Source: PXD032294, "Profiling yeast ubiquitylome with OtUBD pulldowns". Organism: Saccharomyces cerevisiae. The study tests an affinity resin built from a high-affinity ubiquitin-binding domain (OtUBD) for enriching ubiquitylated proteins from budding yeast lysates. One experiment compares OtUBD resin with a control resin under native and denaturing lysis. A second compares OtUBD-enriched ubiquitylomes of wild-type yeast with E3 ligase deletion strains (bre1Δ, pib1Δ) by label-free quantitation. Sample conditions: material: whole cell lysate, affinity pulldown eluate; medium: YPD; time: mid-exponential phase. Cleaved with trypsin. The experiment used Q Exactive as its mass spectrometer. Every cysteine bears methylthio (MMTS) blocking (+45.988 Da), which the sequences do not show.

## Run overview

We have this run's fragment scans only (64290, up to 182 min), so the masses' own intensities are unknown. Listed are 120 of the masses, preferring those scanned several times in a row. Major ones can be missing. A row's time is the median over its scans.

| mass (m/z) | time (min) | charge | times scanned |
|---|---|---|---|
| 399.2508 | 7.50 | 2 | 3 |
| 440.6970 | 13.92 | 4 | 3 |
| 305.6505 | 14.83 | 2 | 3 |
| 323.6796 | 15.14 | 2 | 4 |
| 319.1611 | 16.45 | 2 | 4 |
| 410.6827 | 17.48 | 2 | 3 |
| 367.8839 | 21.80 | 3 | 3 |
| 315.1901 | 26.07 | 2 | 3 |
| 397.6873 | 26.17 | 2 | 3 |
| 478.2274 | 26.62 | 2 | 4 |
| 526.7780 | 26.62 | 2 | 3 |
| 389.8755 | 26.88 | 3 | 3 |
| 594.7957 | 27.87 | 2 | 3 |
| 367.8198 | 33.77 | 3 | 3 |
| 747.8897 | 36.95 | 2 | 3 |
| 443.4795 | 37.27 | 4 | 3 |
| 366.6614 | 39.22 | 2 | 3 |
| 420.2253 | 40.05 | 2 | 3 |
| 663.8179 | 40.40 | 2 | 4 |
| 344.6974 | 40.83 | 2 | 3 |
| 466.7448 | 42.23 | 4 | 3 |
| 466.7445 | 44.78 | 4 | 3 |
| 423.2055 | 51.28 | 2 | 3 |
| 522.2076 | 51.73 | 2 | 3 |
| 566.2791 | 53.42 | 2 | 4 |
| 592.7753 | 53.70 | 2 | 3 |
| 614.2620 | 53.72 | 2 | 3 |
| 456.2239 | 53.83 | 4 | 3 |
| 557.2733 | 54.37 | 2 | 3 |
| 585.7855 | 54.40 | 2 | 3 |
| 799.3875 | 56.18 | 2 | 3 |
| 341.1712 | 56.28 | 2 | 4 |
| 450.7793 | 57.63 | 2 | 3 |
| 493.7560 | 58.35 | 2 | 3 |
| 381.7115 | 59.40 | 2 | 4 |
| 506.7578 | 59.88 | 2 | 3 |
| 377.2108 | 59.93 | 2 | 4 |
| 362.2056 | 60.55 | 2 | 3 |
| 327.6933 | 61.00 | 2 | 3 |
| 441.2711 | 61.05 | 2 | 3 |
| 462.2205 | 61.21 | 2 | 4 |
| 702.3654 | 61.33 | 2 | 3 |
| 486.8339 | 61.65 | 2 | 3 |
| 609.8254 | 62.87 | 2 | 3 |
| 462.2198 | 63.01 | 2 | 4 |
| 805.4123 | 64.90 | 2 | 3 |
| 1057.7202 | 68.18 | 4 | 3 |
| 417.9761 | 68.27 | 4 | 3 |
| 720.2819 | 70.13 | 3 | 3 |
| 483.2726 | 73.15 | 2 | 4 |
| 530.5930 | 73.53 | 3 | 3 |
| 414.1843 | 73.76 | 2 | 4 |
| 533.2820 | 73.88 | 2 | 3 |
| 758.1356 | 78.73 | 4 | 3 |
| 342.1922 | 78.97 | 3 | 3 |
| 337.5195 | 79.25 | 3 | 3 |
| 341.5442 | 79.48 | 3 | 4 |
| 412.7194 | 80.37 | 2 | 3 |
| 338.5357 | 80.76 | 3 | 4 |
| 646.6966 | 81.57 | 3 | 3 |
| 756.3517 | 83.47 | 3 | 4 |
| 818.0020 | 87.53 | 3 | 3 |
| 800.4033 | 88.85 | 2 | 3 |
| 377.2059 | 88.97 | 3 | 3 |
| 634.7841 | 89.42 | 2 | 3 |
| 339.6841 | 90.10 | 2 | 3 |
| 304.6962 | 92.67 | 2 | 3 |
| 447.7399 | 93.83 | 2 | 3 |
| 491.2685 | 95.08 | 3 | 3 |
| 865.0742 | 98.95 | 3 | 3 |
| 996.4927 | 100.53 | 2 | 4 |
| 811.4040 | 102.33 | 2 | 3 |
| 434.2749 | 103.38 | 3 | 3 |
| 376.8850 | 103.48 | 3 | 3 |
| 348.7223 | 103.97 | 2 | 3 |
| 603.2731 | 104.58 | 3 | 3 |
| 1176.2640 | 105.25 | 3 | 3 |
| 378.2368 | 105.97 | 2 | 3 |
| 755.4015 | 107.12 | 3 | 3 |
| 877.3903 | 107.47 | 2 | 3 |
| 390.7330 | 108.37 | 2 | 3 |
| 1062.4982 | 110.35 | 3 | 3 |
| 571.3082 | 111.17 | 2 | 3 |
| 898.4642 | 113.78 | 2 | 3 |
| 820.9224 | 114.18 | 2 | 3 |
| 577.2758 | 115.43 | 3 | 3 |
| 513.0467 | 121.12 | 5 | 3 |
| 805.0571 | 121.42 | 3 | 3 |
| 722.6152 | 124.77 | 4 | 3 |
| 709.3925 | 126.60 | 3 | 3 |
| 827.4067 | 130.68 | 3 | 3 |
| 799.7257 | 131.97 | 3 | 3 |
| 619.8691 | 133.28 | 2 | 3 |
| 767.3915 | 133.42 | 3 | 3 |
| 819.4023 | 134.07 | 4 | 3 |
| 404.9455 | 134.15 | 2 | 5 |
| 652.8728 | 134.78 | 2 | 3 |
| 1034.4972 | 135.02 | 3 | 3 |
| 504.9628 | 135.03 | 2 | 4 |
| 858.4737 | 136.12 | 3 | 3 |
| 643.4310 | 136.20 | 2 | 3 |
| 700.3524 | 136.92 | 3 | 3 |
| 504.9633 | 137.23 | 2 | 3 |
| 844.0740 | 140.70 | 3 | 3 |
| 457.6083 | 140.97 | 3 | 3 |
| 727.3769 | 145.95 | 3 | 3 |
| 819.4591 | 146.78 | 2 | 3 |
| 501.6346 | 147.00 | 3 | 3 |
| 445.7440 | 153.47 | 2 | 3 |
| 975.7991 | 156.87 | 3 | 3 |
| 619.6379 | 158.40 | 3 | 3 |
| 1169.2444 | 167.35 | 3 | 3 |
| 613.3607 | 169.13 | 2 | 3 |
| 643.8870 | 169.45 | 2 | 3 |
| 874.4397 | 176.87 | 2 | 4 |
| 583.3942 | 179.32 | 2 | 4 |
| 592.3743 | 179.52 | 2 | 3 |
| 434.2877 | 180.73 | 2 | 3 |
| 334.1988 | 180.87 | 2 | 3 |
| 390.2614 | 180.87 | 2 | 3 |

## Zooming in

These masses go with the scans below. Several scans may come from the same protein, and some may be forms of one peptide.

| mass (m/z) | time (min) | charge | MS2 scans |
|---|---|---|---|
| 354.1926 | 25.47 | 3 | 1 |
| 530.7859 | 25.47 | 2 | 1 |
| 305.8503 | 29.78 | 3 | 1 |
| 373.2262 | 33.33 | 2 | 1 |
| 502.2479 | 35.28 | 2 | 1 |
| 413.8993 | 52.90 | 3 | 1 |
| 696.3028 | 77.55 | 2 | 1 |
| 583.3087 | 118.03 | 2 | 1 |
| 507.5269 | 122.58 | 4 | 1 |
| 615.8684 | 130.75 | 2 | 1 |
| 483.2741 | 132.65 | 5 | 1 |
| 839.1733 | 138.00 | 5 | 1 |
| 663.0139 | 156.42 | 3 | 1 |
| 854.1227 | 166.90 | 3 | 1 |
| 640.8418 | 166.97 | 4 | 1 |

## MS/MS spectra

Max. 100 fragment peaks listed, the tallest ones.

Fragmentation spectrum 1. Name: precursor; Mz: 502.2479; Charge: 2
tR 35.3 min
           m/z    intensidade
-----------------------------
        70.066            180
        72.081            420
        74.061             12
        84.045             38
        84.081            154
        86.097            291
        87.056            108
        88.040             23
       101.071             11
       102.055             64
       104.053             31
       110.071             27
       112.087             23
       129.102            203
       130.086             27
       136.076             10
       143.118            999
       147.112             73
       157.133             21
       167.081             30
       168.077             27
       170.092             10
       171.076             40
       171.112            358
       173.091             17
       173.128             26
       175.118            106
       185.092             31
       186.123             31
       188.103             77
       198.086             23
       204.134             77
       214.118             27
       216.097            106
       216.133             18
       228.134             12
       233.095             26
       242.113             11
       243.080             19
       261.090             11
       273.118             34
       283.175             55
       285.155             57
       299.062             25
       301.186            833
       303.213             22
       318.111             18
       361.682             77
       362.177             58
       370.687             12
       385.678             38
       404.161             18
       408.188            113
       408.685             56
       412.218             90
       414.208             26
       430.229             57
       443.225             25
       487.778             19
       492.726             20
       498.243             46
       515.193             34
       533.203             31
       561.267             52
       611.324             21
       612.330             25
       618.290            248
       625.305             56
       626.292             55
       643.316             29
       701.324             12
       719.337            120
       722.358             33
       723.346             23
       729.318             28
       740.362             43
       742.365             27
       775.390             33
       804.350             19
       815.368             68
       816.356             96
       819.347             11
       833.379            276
Peaks accounted for:
147.112 → y1+
204.134 → y2+
301.186 → y3+
430.229 → y4+
561.267 → y5+
618.290 → y6+
719.337 → y7+
833.379 → y8+
171.112 → b2+
285.155 → b3+
443.225 → b5+
129.102 → y1-H2O+
130.086 → y1-NH3+
186.123 → y2-H2O+
283.175 → y3-H2O+
412.218 → y4-H2O+
701.324 → y7-H2O+
815.368 → y8-H2O+
816.356 → y8-NH3+
408.188 → y8-H2O++
408.685 → y8-NH3++
143.118 → a2+
188.103 → NT-CO internal
198.086 → NT-H2O internal
214.118 → VN internal
216.097 → NT internal
233.095 → ME-CO internal
243.080 → ME-H2O internal
261.090 → ME internal
273.118 → NTG internal
318.111 → GME internal
404.161 → NTGM internal
70.066 → immonium P
72.081 → immonium V
74.061 → immonium T
84.045 → immonium E-H2O
84.081 → immonium K-NH3
87.056 → immonium N
102.055 → immonium E
104.053 → immonium M
Match: AVNTGMEPGK
Conf.: 0.99
Source protein: Large ribosomal subunit protein uL10 (RPP0, P05317)

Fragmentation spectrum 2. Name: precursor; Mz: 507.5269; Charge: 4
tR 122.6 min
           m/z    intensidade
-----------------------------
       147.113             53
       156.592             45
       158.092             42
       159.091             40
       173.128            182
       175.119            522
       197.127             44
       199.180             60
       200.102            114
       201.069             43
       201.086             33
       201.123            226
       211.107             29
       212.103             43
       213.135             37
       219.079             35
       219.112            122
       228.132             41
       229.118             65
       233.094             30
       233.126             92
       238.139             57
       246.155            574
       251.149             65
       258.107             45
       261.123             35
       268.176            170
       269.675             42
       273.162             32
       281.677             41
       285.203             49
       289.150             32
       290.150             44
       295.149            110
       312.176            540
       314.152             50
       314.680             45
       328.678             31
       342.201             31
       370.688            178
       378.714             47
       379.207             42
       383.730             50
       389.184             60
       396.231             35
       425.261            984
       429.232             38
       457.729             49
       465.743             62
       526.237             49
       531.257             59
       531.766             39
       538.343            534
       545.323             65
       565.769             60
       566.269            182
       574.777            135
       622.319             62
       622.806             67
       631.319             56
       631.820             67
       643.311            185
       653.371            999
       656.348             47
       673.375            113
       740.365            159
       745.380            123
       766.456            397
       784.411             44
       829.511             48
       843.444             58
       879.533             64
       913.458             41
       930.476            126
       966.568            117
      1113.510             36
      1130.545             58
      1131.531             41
Peaks accounted for:
175.119 → y1+
312.176 → y2+
156.592 → y2++
425.261 → y3+
213.135 → y3++
538.343 → y4+
269.675 → y4++
653.371 → y5+
766.456 → y6+
383.730 → y6++
879.533 → y7+
966.568 → y8+
285.203 → b2+
545.323 → b4+
273.162 → b4++
673.375 → b5+
930.476 → b7+
465.743 → b7++
531.257 → b8++
574.777 → b9++
631.319 → b10++
745.380 → b12++
158.092 → y1-NH3+
295.149 → y2-NH3+
268.176 → b2-NH3+
656.348 → b5-NH3+
328.678 → b5-NH3++
784.411 → b6-NH3+
913.458 → b7-NH3+
1130.545 → b9-H2O+
1131.531 → b9-NH3+
565.769 → b9-H2O++
566.269 → b9-NH3++
622.319 → b10-H2O++
622.806 → b10-NH3++
173.128 → SL-CO internal
201.069 → MS-H2O internal
201.123 → SL internal
219.079 → MS internal
229.118 → LD internal
233.126 → PY-CO internal
251.149 → LH internal
258.107 → QE internal
261.123 → PY internal
342.201 → LLD internal
389.184 → PYQ internal
429.232 → SLLD internal
631.820 → b10++ isotope
Match: KRPYQQEMSLLDILHR
Conf.: 0.99
Source protein: Transcriptional regulatory protein SIN3 (SIN3, P22579)

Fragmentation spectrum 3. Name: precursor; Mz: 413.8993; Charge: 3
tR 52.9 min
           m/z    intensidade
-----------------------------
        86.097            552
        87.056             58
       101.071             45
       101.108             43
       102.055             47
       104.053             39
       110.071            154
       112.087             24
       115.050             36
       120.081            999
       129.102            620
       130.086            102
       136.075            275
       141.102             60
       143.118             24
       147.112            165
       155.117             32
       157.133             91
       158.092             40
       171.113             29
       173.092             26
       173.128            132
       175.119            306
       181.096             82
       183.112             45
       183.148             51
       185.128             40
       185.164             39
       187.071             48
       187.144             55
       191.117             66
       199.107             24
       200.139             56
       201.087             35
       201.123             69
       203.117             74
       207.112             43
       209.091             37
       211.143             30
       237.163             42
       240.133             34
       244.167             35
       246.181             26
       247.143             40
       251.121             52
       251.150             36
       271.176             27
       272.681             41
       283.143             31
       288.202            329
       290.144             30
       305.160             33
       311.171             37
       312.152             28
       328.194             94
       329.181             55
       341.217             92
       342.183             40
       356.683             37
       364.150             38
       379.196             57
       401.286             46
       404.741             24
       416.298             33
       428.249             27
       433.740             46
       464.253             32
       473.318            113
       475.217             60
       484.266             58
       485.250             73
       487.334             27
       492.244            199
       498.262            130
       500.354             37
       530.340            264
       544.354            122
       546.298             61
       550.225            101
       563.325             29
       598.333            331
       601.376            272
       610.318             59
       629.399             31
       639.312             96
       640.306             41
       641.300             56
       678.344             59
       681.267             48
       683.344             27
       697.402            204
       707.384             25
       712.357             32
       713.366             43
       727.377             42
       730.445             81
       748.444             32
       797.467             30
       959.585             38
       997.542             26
Peaks accounted for:
175.119 → y1+
288.202 → y2+
530.340 → y3+
601.376 → y4+
748.444 → y5+
200.139 → b2+
329.181 → b3+
492.244 → b4+
639.312 → b5+
158.092 → y1-NH3+
271.176 → y2-NH3+
183.112 → b2-NH3+
311.171 → b3-H2O+
312.152 → b3-NH3+
475.217 → b4-NH3+
101.108 → a1+
173.092 → AE-CO internal
201.087 → AE internal
364.150 → AEY internal
86.097 → immonium L/I
102.055 → immonium E
112.087 → immonium R-NH3
120.081 → immonium F
136.075 → immonium Y
Match: KAEYFAK[+114.0429]LR
Conf.: 0.90
Source protein: Large ribosomal subunit protein uL10 (RPP0, P05317)

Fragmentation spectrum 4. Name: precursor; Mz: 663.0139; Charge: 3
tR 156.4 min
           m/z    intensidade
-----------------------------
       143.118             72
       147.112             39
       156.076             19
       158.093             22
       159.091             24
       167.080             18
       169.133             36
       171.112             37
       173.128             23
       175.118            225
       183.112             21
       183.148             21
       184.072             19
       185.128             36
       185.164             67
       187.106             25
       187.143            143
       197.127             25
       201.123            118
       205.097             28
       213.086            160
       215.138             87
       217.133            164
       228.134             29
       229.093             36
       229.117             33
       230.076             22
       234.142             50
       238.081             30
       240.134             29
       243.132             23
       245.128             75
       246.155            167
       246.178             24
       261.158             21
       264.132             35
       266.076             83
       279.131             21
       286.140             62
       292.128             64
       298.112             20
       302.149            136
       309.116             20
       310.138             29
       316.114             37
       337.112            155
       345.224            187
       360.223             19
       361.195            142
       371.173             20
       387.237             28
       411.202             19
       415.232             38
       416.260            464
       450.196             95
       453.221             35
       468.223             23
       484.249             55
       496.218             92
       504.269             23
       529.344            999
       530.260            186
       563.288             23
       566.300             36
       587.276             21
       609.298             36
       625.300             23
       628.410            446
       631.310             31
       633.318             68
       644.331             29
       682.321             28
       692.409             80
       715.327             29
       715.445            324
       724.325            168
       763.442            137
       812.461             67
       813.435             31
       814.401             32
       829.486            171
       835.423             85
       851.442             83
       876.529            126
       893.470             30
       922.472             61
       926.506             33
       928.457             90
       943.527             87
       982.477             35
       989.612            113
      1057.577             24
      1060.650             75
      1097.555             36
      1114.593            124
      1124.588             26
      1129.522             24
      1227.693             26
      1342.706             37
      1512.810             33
Peaks accounted for:
175.118 → y1+
246.155 → y2+
345.224 → y3+
416.260 → y4+
529.344 → y5+
628.410 → y6+
715.445 → y7+
829.486 → y8+
943.527 → y9+
1057.577 → y10+
1114.593 → y11+
1342.706 → y13+
1512.810 → y15+
158.093 → y1-NH3+
812.461 → y8-NH3+
926.506 → y9-NH3+
213.086 → b2-H2O+
310.138 → b3-H2O+
143.118 → GL-CO internal
171.112 → GL internal
185.128 → LA internal
187.106 → SV internal
201.123 → LD-CO internal
205.097 → FG internal
217.133 → PF-CO internal
229.093 → NN internal
229.117 → LD internal
245.128 → PF internal
286.140 → GLD internal
302.149 → PFG internal
415.232 → PFGL internal
530.260 → PFGLD internal
Match: [+42.0106]-STPFGLDLGNNNSVLAVAR
Conf.: 0.99
Source protein: Heat shock protein homolog SSE1 (SSE1, P32589) (or a close relative)

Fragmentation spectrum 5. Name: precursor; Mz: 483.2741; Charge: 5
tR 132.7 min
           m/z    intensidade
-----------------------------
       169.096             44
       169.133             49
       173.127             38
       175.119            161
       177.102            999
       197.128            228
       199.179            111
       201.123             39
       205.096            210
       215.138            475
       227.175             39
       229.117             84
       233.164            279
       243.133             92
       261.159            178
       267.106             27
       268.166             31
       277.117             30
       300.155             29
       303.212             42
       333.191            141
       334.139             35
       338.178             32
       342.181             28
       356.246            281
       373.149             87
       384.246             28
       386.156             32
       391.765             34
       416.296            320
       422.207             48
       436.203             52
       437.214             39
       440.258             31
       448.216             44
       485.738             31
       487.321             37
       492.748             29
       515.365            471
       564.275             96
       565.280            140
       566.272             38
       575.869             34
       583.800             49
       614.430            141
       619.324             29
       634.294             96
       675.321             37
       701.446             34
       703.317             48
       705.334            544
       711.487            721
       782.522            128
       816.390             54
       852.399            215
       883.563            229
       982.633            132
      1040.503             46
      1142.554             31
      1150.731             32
Peaks accounted for:
175.119 → y1+
303.212 → y2+
416.296 → y3+
515.365 → y4+
614.430 → y5+
711.487 → y6+
356.246 → y6++
782.522 → y7+
391.765 → y7++
883.563 → y8+
982.633 → y9+
1150.731 → y11+
575.869 → y11++
384.246 → y11+++
205.096 → b2+
334.139 → b3+
177.102 → a2+
169.096 → PA internal
169.133 → PV-CO internal
173.127 → VT-CO internal
197.128 → PV internal
199.179 → II-CO internal
201.123 → VT internal
215.138 → EI-CO internal
227.175 → II internal
229.117 → ID internal
243.133 → EI internal
267.106 → HE internal
268.166 → PAV internal
277.117 → FE internal
300.155 → IDA internal
437.214 → DALH internal
Match: GFEIIDALHEHPAVTAPVVLKR
Conf.: 0.99
Source protein: Transcriptional regulatory protein SIN3 (SIN3, P22579)

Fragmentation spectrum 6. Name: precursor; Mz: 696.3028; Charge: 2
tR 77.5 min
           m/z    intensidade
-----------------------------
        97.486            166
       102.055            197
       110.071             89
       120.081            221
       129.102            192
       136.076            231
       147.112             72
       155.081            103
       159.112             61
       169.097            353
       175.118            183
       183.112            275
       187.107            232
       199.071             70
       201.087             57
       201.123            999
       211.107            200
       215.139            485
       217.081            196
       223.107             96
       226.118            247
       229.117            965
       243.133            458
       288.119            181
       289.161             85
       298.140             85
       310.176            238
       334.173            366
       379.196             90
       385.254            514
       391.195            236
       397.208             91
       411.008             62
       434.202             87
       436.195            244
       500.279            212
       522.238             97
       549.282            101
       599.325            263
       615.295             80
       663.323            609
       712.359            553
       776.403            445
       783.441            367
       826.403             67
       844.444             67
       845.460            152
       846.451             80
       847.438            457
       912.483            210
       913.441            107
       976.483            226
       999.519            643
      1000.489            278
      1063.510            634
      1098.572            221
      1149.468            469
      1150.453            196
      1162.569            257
Peaks accounted for:
175.118 → y1+
385.254 → y3+
500.279 → y4+
712.359 → y6+
826.403 → y7+
913.441 → y8+
1149.468 → y10+
243.133 → b2+
215.139 → a2+
102.055 → immonium E
Match: IECSSNPDDPIR
Conf.: 0.99
Source protein: Transcriptional regulatory protein SIN3 (SIN3, P22579)

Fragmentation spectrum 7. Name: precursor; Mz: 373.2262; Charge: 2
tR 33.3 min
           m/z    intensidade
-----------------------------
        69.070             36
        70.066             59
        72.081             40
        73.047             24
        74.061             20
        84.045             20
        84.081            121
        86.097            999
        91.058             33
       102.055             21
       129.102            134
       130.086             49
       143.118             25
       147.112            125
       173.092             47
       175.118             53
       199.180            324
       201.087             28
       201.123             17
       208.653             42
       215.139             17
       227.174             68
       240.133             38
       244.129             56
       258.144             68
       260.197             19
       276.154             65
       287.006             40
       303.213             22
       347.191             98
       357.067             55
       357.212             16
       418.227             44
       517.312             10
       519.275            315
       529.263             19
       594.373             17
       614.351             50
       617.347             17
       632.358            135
Peaks accounted for:
147.112 → y1+
276.154 → y2+
347.191 → y3+
418.227 → y4+
519.275 → y5+
632.358 → y6+
227.174 → b2+
129.102 → y1-H2O+
130.086 → y1-NH3+
258.144 → y2-H2O+
614.351 → y6-H2O+
199.180 → a2+
173.092 → TA internal
201.087 → AE internal
215.139 → LT internal
244.129 → TAA internal
357.212 → LTAA internal
74.061 → immonium T
84.045 → immonium E-H2O
84.081 → immonium K-NH3
86.097 → immonium L/I
102.055 → immonium E
Match: ILTAAEK
Conf.: 0.99
Source protein: Heat shock protein homolog SSE1 (SSE1, P32589)

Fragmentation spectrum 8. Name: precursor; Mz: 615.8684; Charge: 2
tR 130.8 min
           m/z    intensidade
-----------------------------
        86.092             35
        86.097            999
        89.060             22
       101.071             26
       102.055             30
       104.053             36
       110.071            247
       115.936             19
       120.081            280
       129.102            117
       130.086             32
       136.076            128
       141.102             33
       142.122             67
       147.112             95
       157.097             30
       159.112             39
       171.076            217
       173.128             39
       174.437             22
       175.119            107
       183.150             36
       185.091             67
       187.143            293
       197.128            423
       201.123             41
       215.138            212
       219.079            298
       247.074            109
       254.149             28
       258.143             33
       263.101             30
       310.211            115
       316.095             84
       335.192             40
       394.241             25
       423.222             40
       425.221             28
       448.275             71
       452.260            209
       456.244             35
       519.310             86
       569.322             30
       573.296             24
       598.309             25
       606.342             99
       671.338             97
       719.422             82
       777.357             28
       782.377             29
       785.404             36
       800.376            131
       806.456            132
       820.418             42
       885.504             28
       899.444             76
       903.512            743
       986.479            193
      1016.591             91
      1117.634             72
Peaks accounted for:
147.112 → y1+
335.192 → y3+
448.275 → y4+
519.310 → y5+
606.342 → y6+
719.422 → y7+
806.456 → y8+
903.512 → y9+
452.260 → y9++
1016.591 → y10+
1117.634 → y11+
215.138 → b2+
129.102 → y1-H2O+
130.086 → y1-NH3+
885.504 → y9-H2O+
197.128 → b2-H2O+
310.211 → b3-H2O+
187.143 → a2+
157.097 → PS-CO internal
173.128 → SL-CO internal
185.091 → PS internal
201.123 → SL internal
456.244 → PSLSA internal
569.322 → PSLSAL internal
86.097 → immonium L/I
Match: ITLPSLSALSTK
Conf.: 0.99
Source protein: Transcriptional regulatory protein SIN3 (SIN3, P22579)
Probable co-eluting peptide: DMSVETFFEK (2+), giving b2+ 247.074, y3+ 423.222, y5+ 671.338, y6+ 800.376, y7+ 899.444, y8+ 986.479

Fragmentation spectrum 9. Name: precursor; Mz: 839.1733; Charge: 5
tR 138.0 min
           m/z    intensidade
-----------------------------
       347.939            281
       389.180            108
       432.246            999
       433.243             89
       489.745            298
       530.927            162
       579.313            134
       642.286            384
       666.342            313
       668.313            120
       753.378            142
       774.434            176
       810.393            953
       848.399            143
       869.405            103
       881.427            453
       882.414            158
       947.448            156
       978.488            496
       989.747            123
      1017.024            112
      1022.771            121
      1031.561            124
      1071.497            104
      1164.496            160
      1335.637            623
Peaks accounted for:
432.246 → y4+
579.313 → y5+
666.342 → y6+
753.378 → y7+
810.393 → y8+
881.427 → y9+
978.488 → y10+
489.745 → y10++
642.286 → b5+
1335.637 → y13-H2O+
Match: FEDIHPYSVSYSWDKQ[+0.9840]VEDEDHMEVFPAGSSFPSTK
Conf.: 0.35
Competing matches: FEDIHPYSVSYSWDKQVEDEDHMEVFPAGSSFPSTK picked at isotope +1 - 0.25
The extra dalton could be deamidation or an isotope peak.
Source protein: Heat shock protein homolog SSE1 (SSE1, P32589), if the peptide is right

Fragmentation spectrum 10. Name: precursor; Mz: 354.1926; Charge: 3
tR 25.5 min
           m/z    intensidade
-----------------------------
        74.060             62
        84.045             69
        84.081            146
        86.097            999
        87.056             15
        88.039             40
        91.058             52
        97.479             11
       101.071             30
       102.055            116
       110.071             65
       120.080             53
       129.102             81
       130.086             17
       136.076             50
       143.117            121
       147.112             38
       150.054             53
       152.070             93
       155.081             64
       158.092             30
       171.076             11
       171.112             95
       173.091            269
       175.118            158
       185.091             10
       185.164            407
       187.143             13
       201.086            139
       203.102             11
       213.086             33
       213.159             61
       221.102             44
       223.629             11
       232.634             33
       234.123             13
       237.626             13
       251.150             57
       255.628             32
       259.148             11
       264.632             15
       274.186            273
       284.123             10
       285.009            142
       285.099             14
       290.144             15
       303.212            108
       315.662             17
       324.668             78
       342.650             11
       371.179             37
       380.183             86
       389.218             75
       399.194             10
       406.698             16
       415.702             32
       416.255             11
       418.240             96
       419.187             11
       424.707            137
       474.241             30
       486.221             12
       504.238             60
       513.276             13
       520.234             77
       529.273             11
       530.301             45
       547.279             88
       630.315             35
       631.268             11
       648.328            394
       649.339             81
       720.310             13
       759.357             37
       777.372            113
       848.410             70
Peaks accounted for:
147.112 → y1+
74.060 → y1++
303.212 → y2+
418.240 → y3+
547.279 → y4+
648.328 → y5+
324.668 → y5++
777.372 → y6+
848.410 → y7+
424.707 → y7++
474.241 → y8++
213.159 → b2+
129.102 → y1-H2O+
130.086 → y1-NH3+
529.273 → y4-H2O+
630.315 → y5-H2O+
315.662 → y5-H2O++
759.357 → y6-H2O+
380.183 → y6-H2O++
415.702 → y7-H2O++
185.164 → a2+
143.117 → VA-CO internal
171.112 → VA internal
173.091 → AE-CO internal
201.086 → AE internal
84.045 → immonium E-H2O
84.081 → immonium K-NH3
86.097 → immonium L/I
88.039 → immonium D
102.055 → immonium E
Match: LVAETEDRK
Conf.: 0.99
Source protein: Heat shock protein homolog SSE1 (SSE1, P32589) (or a close relative)

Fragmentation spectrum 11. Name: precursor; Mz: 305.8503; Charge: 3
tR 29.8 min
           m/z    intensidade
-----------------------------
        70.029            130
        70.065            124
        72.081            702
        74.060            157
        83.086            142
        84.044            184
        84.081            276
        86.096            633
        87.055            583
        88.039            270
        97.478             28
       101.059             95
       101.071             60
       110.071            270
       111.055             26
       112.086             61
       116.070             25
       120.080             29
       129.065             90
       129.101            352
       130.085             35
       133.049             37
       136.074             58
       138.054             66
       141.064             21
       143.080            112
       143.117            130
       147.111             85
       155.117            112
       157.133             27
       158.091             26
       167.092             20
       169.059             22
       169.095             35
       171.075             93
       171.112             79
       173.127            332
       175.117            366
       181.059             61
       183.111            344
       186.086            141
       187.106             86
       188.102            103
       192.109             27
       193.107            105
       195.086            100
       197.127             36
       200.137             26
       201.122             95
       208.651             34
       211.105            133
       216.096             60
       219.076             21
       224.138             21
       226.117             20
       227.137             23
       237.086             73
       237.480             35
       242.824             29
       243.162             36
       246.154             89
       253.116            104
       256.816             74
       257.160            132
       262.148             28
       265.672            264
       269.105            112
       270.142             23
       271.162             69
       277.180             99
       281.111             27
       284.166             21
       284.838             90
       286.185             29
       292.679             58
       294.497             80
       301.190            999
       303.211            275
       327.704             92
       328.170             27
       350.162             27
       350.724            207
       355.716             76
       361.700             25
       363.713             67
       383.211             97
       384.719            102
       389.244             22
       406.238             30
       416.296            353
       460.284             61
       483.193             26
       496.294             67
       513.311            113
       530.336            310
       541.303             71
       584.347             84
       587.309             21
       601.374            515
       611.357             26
Peaks accounted for:
175.117 → y1+
303.211 → y2+
416.296 → y3+
208.651 → y3++
530.336 → y4+
265.672 → y4++
601.374 → y5+
301.190 → y5++
350.724 → y6++
216.096 → b2+
158.091 → y1-NH3+
286.185 → y2-NH3+
200.137 → y3-NH3++
513.311 → y4-NH3+
257.160 → y4-NH3++
584.347 → y5-NH3+
292.679 → y5-NH3++
87.055 → a1+
188.102 → a2+
143.117 → VA-CO internal
171.112 → VA internal
173.127 → TV-CO internal
183.111 → TV-H2O internal
186.086 → AN internal
201.122 → TV internal
72.081 → immonium V
74.060 → immonium T
84.081 → immonium K-NH3
86.096 → immonium L/I
112.086 → immonium R-NH3
Match: NTVANLKR
Conf.: 0.99
Source protein: Heat shock protein homolog SSE1 (SSE1, P32589)

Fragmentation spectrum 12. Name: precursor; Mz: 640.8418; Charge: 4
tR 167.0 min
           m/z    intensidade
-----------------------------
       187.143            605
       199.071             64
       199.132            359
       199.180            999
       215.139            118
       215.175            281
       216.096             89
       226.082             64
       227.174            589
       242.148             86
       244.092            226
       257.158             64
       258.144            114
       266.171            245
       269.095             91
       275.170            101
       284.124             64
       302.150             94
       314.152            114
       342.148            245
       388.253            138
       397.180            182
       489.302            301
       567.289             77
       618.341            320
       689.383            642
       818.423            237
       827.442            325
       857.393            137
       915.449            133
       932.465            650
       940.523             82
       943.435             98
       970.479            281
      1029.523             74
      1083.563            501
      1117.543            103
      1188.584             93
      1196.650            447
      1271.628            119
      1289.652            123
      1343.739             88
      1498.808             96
Peaks accounted for:
275.170 → y2+
388.253 → y3+
489.302 → y4+
618.341 → y5+
689.383 → y6+
818.423 → y7+
932.465 → y8+
227.174 → b2+
1083.563 → b9+
1196.650 → b10+
257.158 → y2-H2O+
258.144 → y2-NH3+
915.449 → y8-NH3+
199.180 → a2+
187.143 → TI-CO internal
215.139 → TI internal
216.096 → NE-CO internal
226.082 → NE-H2O internal
242.148 → LQ internal
244.092 → NE internal
Match: IIIDEVRDEIFATINEAETLQK
Conf.: 0.99
Source protein: Deadenylation-dependent mRNA-decapping factor PAT1 (PAT1, P25644)

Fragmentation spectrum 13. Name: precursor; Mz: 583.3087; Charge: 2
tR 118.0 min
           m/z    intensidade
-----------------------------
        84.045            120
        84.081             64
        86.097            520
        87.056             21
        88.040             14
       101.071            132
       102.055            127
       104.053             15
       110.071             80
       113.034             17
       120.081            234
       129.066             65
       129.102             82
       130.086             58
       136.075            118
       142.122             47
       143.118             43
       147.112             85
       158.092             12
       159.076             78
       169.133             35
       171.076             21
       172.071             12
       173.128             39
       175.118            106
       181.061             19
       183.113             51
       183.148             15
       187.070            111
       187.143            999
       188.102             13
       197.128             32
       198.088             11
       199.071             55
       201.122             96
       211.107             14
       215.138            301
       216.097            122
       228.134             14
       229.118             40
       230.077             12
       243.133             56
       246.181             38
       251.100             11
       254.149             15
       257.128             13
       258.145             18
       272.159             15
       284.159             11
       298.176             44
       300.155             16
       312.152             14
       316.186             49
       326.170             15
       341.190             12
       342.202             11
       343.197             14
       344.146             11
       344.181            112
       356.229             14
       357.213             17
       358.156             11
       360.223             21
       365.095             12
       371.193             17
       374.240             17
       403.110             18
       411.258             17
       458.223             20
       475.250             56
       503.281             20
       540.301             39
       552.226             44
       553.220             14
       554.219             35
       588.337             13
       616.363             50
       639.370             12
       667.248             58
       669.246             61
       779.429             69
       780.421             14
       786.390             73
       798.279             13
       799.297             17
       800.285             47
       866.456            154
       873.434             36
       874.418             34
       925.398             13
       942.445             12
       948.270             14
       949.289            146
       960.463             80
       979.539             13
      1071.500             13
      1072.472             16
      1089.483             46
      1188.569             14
Peaks accounted for:
147.112 → y1+
246.181 → y2+
374.240 → y3+
503.281 → y4+
616.363 → y5+
779.429 → y6+
866.456 → y7+
979.539 → y8+
187.070 → b2+
300.155 → b3+
129.102 → y1-H2O+
130.086 → y1-NH3+
356.229 → y3-H2O+
357.213 → y3-NH3+
88.040 → a1+
159.076 → a2+
272.159 → a3+
371.193 → LEQ internal
84.045 → immonium E-H2O
84.081 → immonium K-NH3
86.097 → immonium L/I
101.071 → immonium Q
102.055 → immonium E
136.075 → immonium Y
Match: DALSYLEQVK
Conf.: 0.99
Source protein: Transcriptional regulatory protein SIN3 (SIN3, P22579)

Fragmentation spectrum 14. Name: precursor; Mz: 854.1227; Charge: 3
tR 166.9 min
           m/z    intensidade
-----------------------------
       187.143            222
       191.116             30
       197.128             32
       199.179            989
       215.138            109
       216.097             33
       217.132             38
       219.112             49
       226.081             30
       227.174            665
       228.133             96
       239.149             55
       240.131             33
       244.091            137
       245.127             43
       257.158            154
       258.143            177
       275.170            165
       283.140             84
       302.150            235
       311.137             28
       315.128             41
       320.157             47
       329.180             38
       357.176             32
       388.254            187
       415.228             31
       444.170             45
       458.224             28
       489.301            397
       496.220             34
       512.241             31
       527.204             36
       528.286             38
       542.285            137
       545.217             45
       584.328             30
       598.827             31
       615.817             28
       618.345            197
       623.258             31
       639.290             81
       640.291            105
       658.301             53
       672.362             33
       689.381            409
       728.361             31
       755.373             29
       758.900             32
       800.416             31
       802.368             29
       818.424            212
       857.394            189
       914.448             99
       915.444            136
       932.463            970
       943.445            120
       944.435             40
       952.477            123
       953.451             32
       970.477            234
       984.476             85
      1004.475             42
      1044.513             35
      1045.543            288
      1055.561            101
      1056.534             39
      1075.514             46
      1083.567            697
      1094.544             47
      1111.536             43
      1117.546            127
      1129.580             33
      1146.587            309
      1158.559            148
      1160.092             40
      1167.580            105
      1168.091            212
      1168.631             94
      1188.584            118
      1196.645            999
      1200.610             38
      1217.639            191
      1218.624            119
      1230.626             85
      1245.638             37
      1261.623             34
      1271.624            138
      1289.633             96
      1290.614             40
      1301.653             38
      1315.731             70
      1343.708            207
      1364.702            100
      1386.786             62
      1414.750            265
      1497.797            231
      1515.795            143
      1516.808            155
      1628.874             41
The same neutral mass as scan 12, at another charge and at about the same time. Shared peaks include scan 12's b10+, y2+, y3+, y4+, y5+, y6+, y7+ and y8+.
Peaks accounted for:
275.170 → y2+
388.254 → y3+
489.301 → y4+
618.345 → y5+
689.381 → y6+
818.424 → y7+
932.463 → y8+
1045.543 → y9+
1146.587 → y10+
1217.639 → y11+
1364.702 → y12+
1167.580 → y20++
227.174 → b2+
584.328 → b5+
1083.567 → b9+
542.285 → b9++
1196.645 → b10+
598.827 → b10++
1343.708 → b11+
672.362 → b11++
1414.750 → b12+
1515.795 → b13+
1628.874 → b14+
257.158 → y2-H2O+
258.143 → y2-NH3+
800.416 → y7-H2O+
914.448 → y8-H2O+
915.444 → y8-NH3+
458.224 → y8-NH3++
1129.580 → y10-NH3+
1200.610 → y11-NH3+
1497.797 → b13-H2O+
199.179 → a2+
1055.561 → a9+
187.143 → TI-CO internal
191.116 → FA-CO internal
197.128 → TI-H2O internal
215.138 → TI internal
216.097 → NE-CO internal
219.112 → FA internal
226.081 → NE-H2O internal
228.133 → IN internal
244.091 → NE internal
302.150 → FAT-H2O internal
315.128 → NEA internal
320.157 → FAT internal
329.180 → TIN internal
357.176 → INE internal
444.170 → NEAE internal
1168.091 → y20++ isotope
1516.808 → b13+ isotope
Match: IIIDEVRDEIFATINEAETLQK
Conf.: 0.99
Source protein: Deadenylation-dependent mRNA-decapping factor PAT1 (PAT1, P25644)

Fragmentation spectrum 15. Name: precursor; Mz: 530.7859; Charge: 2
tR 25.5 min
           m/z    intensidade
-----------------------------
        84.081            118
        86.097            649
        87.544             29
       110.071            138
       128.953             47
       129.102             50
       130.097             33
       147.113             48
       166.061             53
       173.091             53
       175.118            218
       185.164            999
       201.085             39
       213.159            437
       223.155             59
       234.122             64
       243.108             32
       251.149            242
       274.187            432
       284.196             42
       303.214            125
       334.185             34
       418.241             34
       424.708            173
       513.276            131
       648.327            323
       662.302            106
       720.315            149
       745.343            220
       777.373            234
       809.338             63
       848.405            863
The same neutral mass as scan 10, at another charge and at about the same time. The peaks in common include that scan's b2+, y1+, y2+, y3+, y5+, y6+, y7+ and y7++.
Peaks accounted for:
147.113 → y1+
303.214 → y2+
418.241 → y3+
648.327 → y5+
777.373 → y6+
848.405 → y7+
424.708 → y7++
213.159 → b2+
284.196 → b3+
129.102 → y1-H2O+
185.164 → a2+
173.091 → AE-CO internal
201.085 → AE internal
84.081 → immonium K-NH3
86.097 → immonium L/I
Match: LVAETEDRK
Conf.: 0.99
Source protein: Heat shock protein homolog SSE1 (SSE1, P32589) (or a close relative)

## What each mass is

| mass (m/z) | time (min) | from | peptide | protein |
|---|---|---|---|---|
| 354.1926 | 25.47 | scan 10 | LVAETEDRK | SSE1 (or a close relative) |
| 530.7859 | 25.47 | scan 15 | LVAETEDRK | SSE1 (or a close relative) |
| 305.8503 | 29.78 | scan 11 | NTVANLKR | SSE1 |
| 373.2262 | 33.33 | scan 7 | ILTAAEK | SSE1 |
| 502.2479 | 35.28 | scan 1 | AVNTGMEPGK | RPP0 |
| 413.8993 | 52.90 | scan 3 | KAEYFAK[+114.0429]LR | RPP0 |
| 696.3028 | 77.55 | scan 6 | IECSSNPDDPIR | SIN3 |
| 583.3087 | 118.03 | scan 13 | DALSYLEQVK | SIN3 |
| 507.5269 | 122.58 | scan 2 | KRPYQQEMSLLDILHR | SIN3 |
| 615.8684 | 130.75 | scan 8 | ITLPSLSALSTK | SIN3 |
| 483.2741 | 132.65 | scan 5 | GFEIIDALHEHPAVTAPVVLKR | SIN3 |
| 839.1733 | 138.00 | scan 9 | FEDIHPYSVSYSWDKQ[+0.9840]VEDEDHMEVFPAGSSFPSTK (only a guess) | SSE1, if the peptide is right |
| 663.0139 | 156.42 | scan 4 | [+42.0106]-STPFGLDLGNNNSVLAVAR | SSE1 (or a close relative) |
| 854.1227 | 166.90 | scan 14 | IIIDEVRDEIFATINEAETLQK | PAT1 |
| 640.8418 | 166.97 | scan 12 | IIIDEVRDEIFATINEAETLQK | PAT1 |

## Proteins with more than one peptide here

- Scans 1 and 3: 2 peptides of Large ribosomal subunit protein uL10 (RPP0, P05317). These scans cover residues 8-16 and 123-132 of its 312 residues.
- Scans 2, 5, 6, 8 and 13: 5 peptides of Transcriptional regulatory protein SIN3 (SIN3, P22579). These scans cover residues 48-59, 223-232, 290-301, 876-897 and 1056-1071 of its 1536 residues.
- Scans 4, 7, 10, 11 and 15: 4 peptides of Heat shock protein homolog SSE1 (SSE1, P32589). These scans cover residues 2-20, 63-70, 267-273 and 563-571 of its 693 residues. 2 of the peptides could also come from a close relative. Scan 9 may belong here too.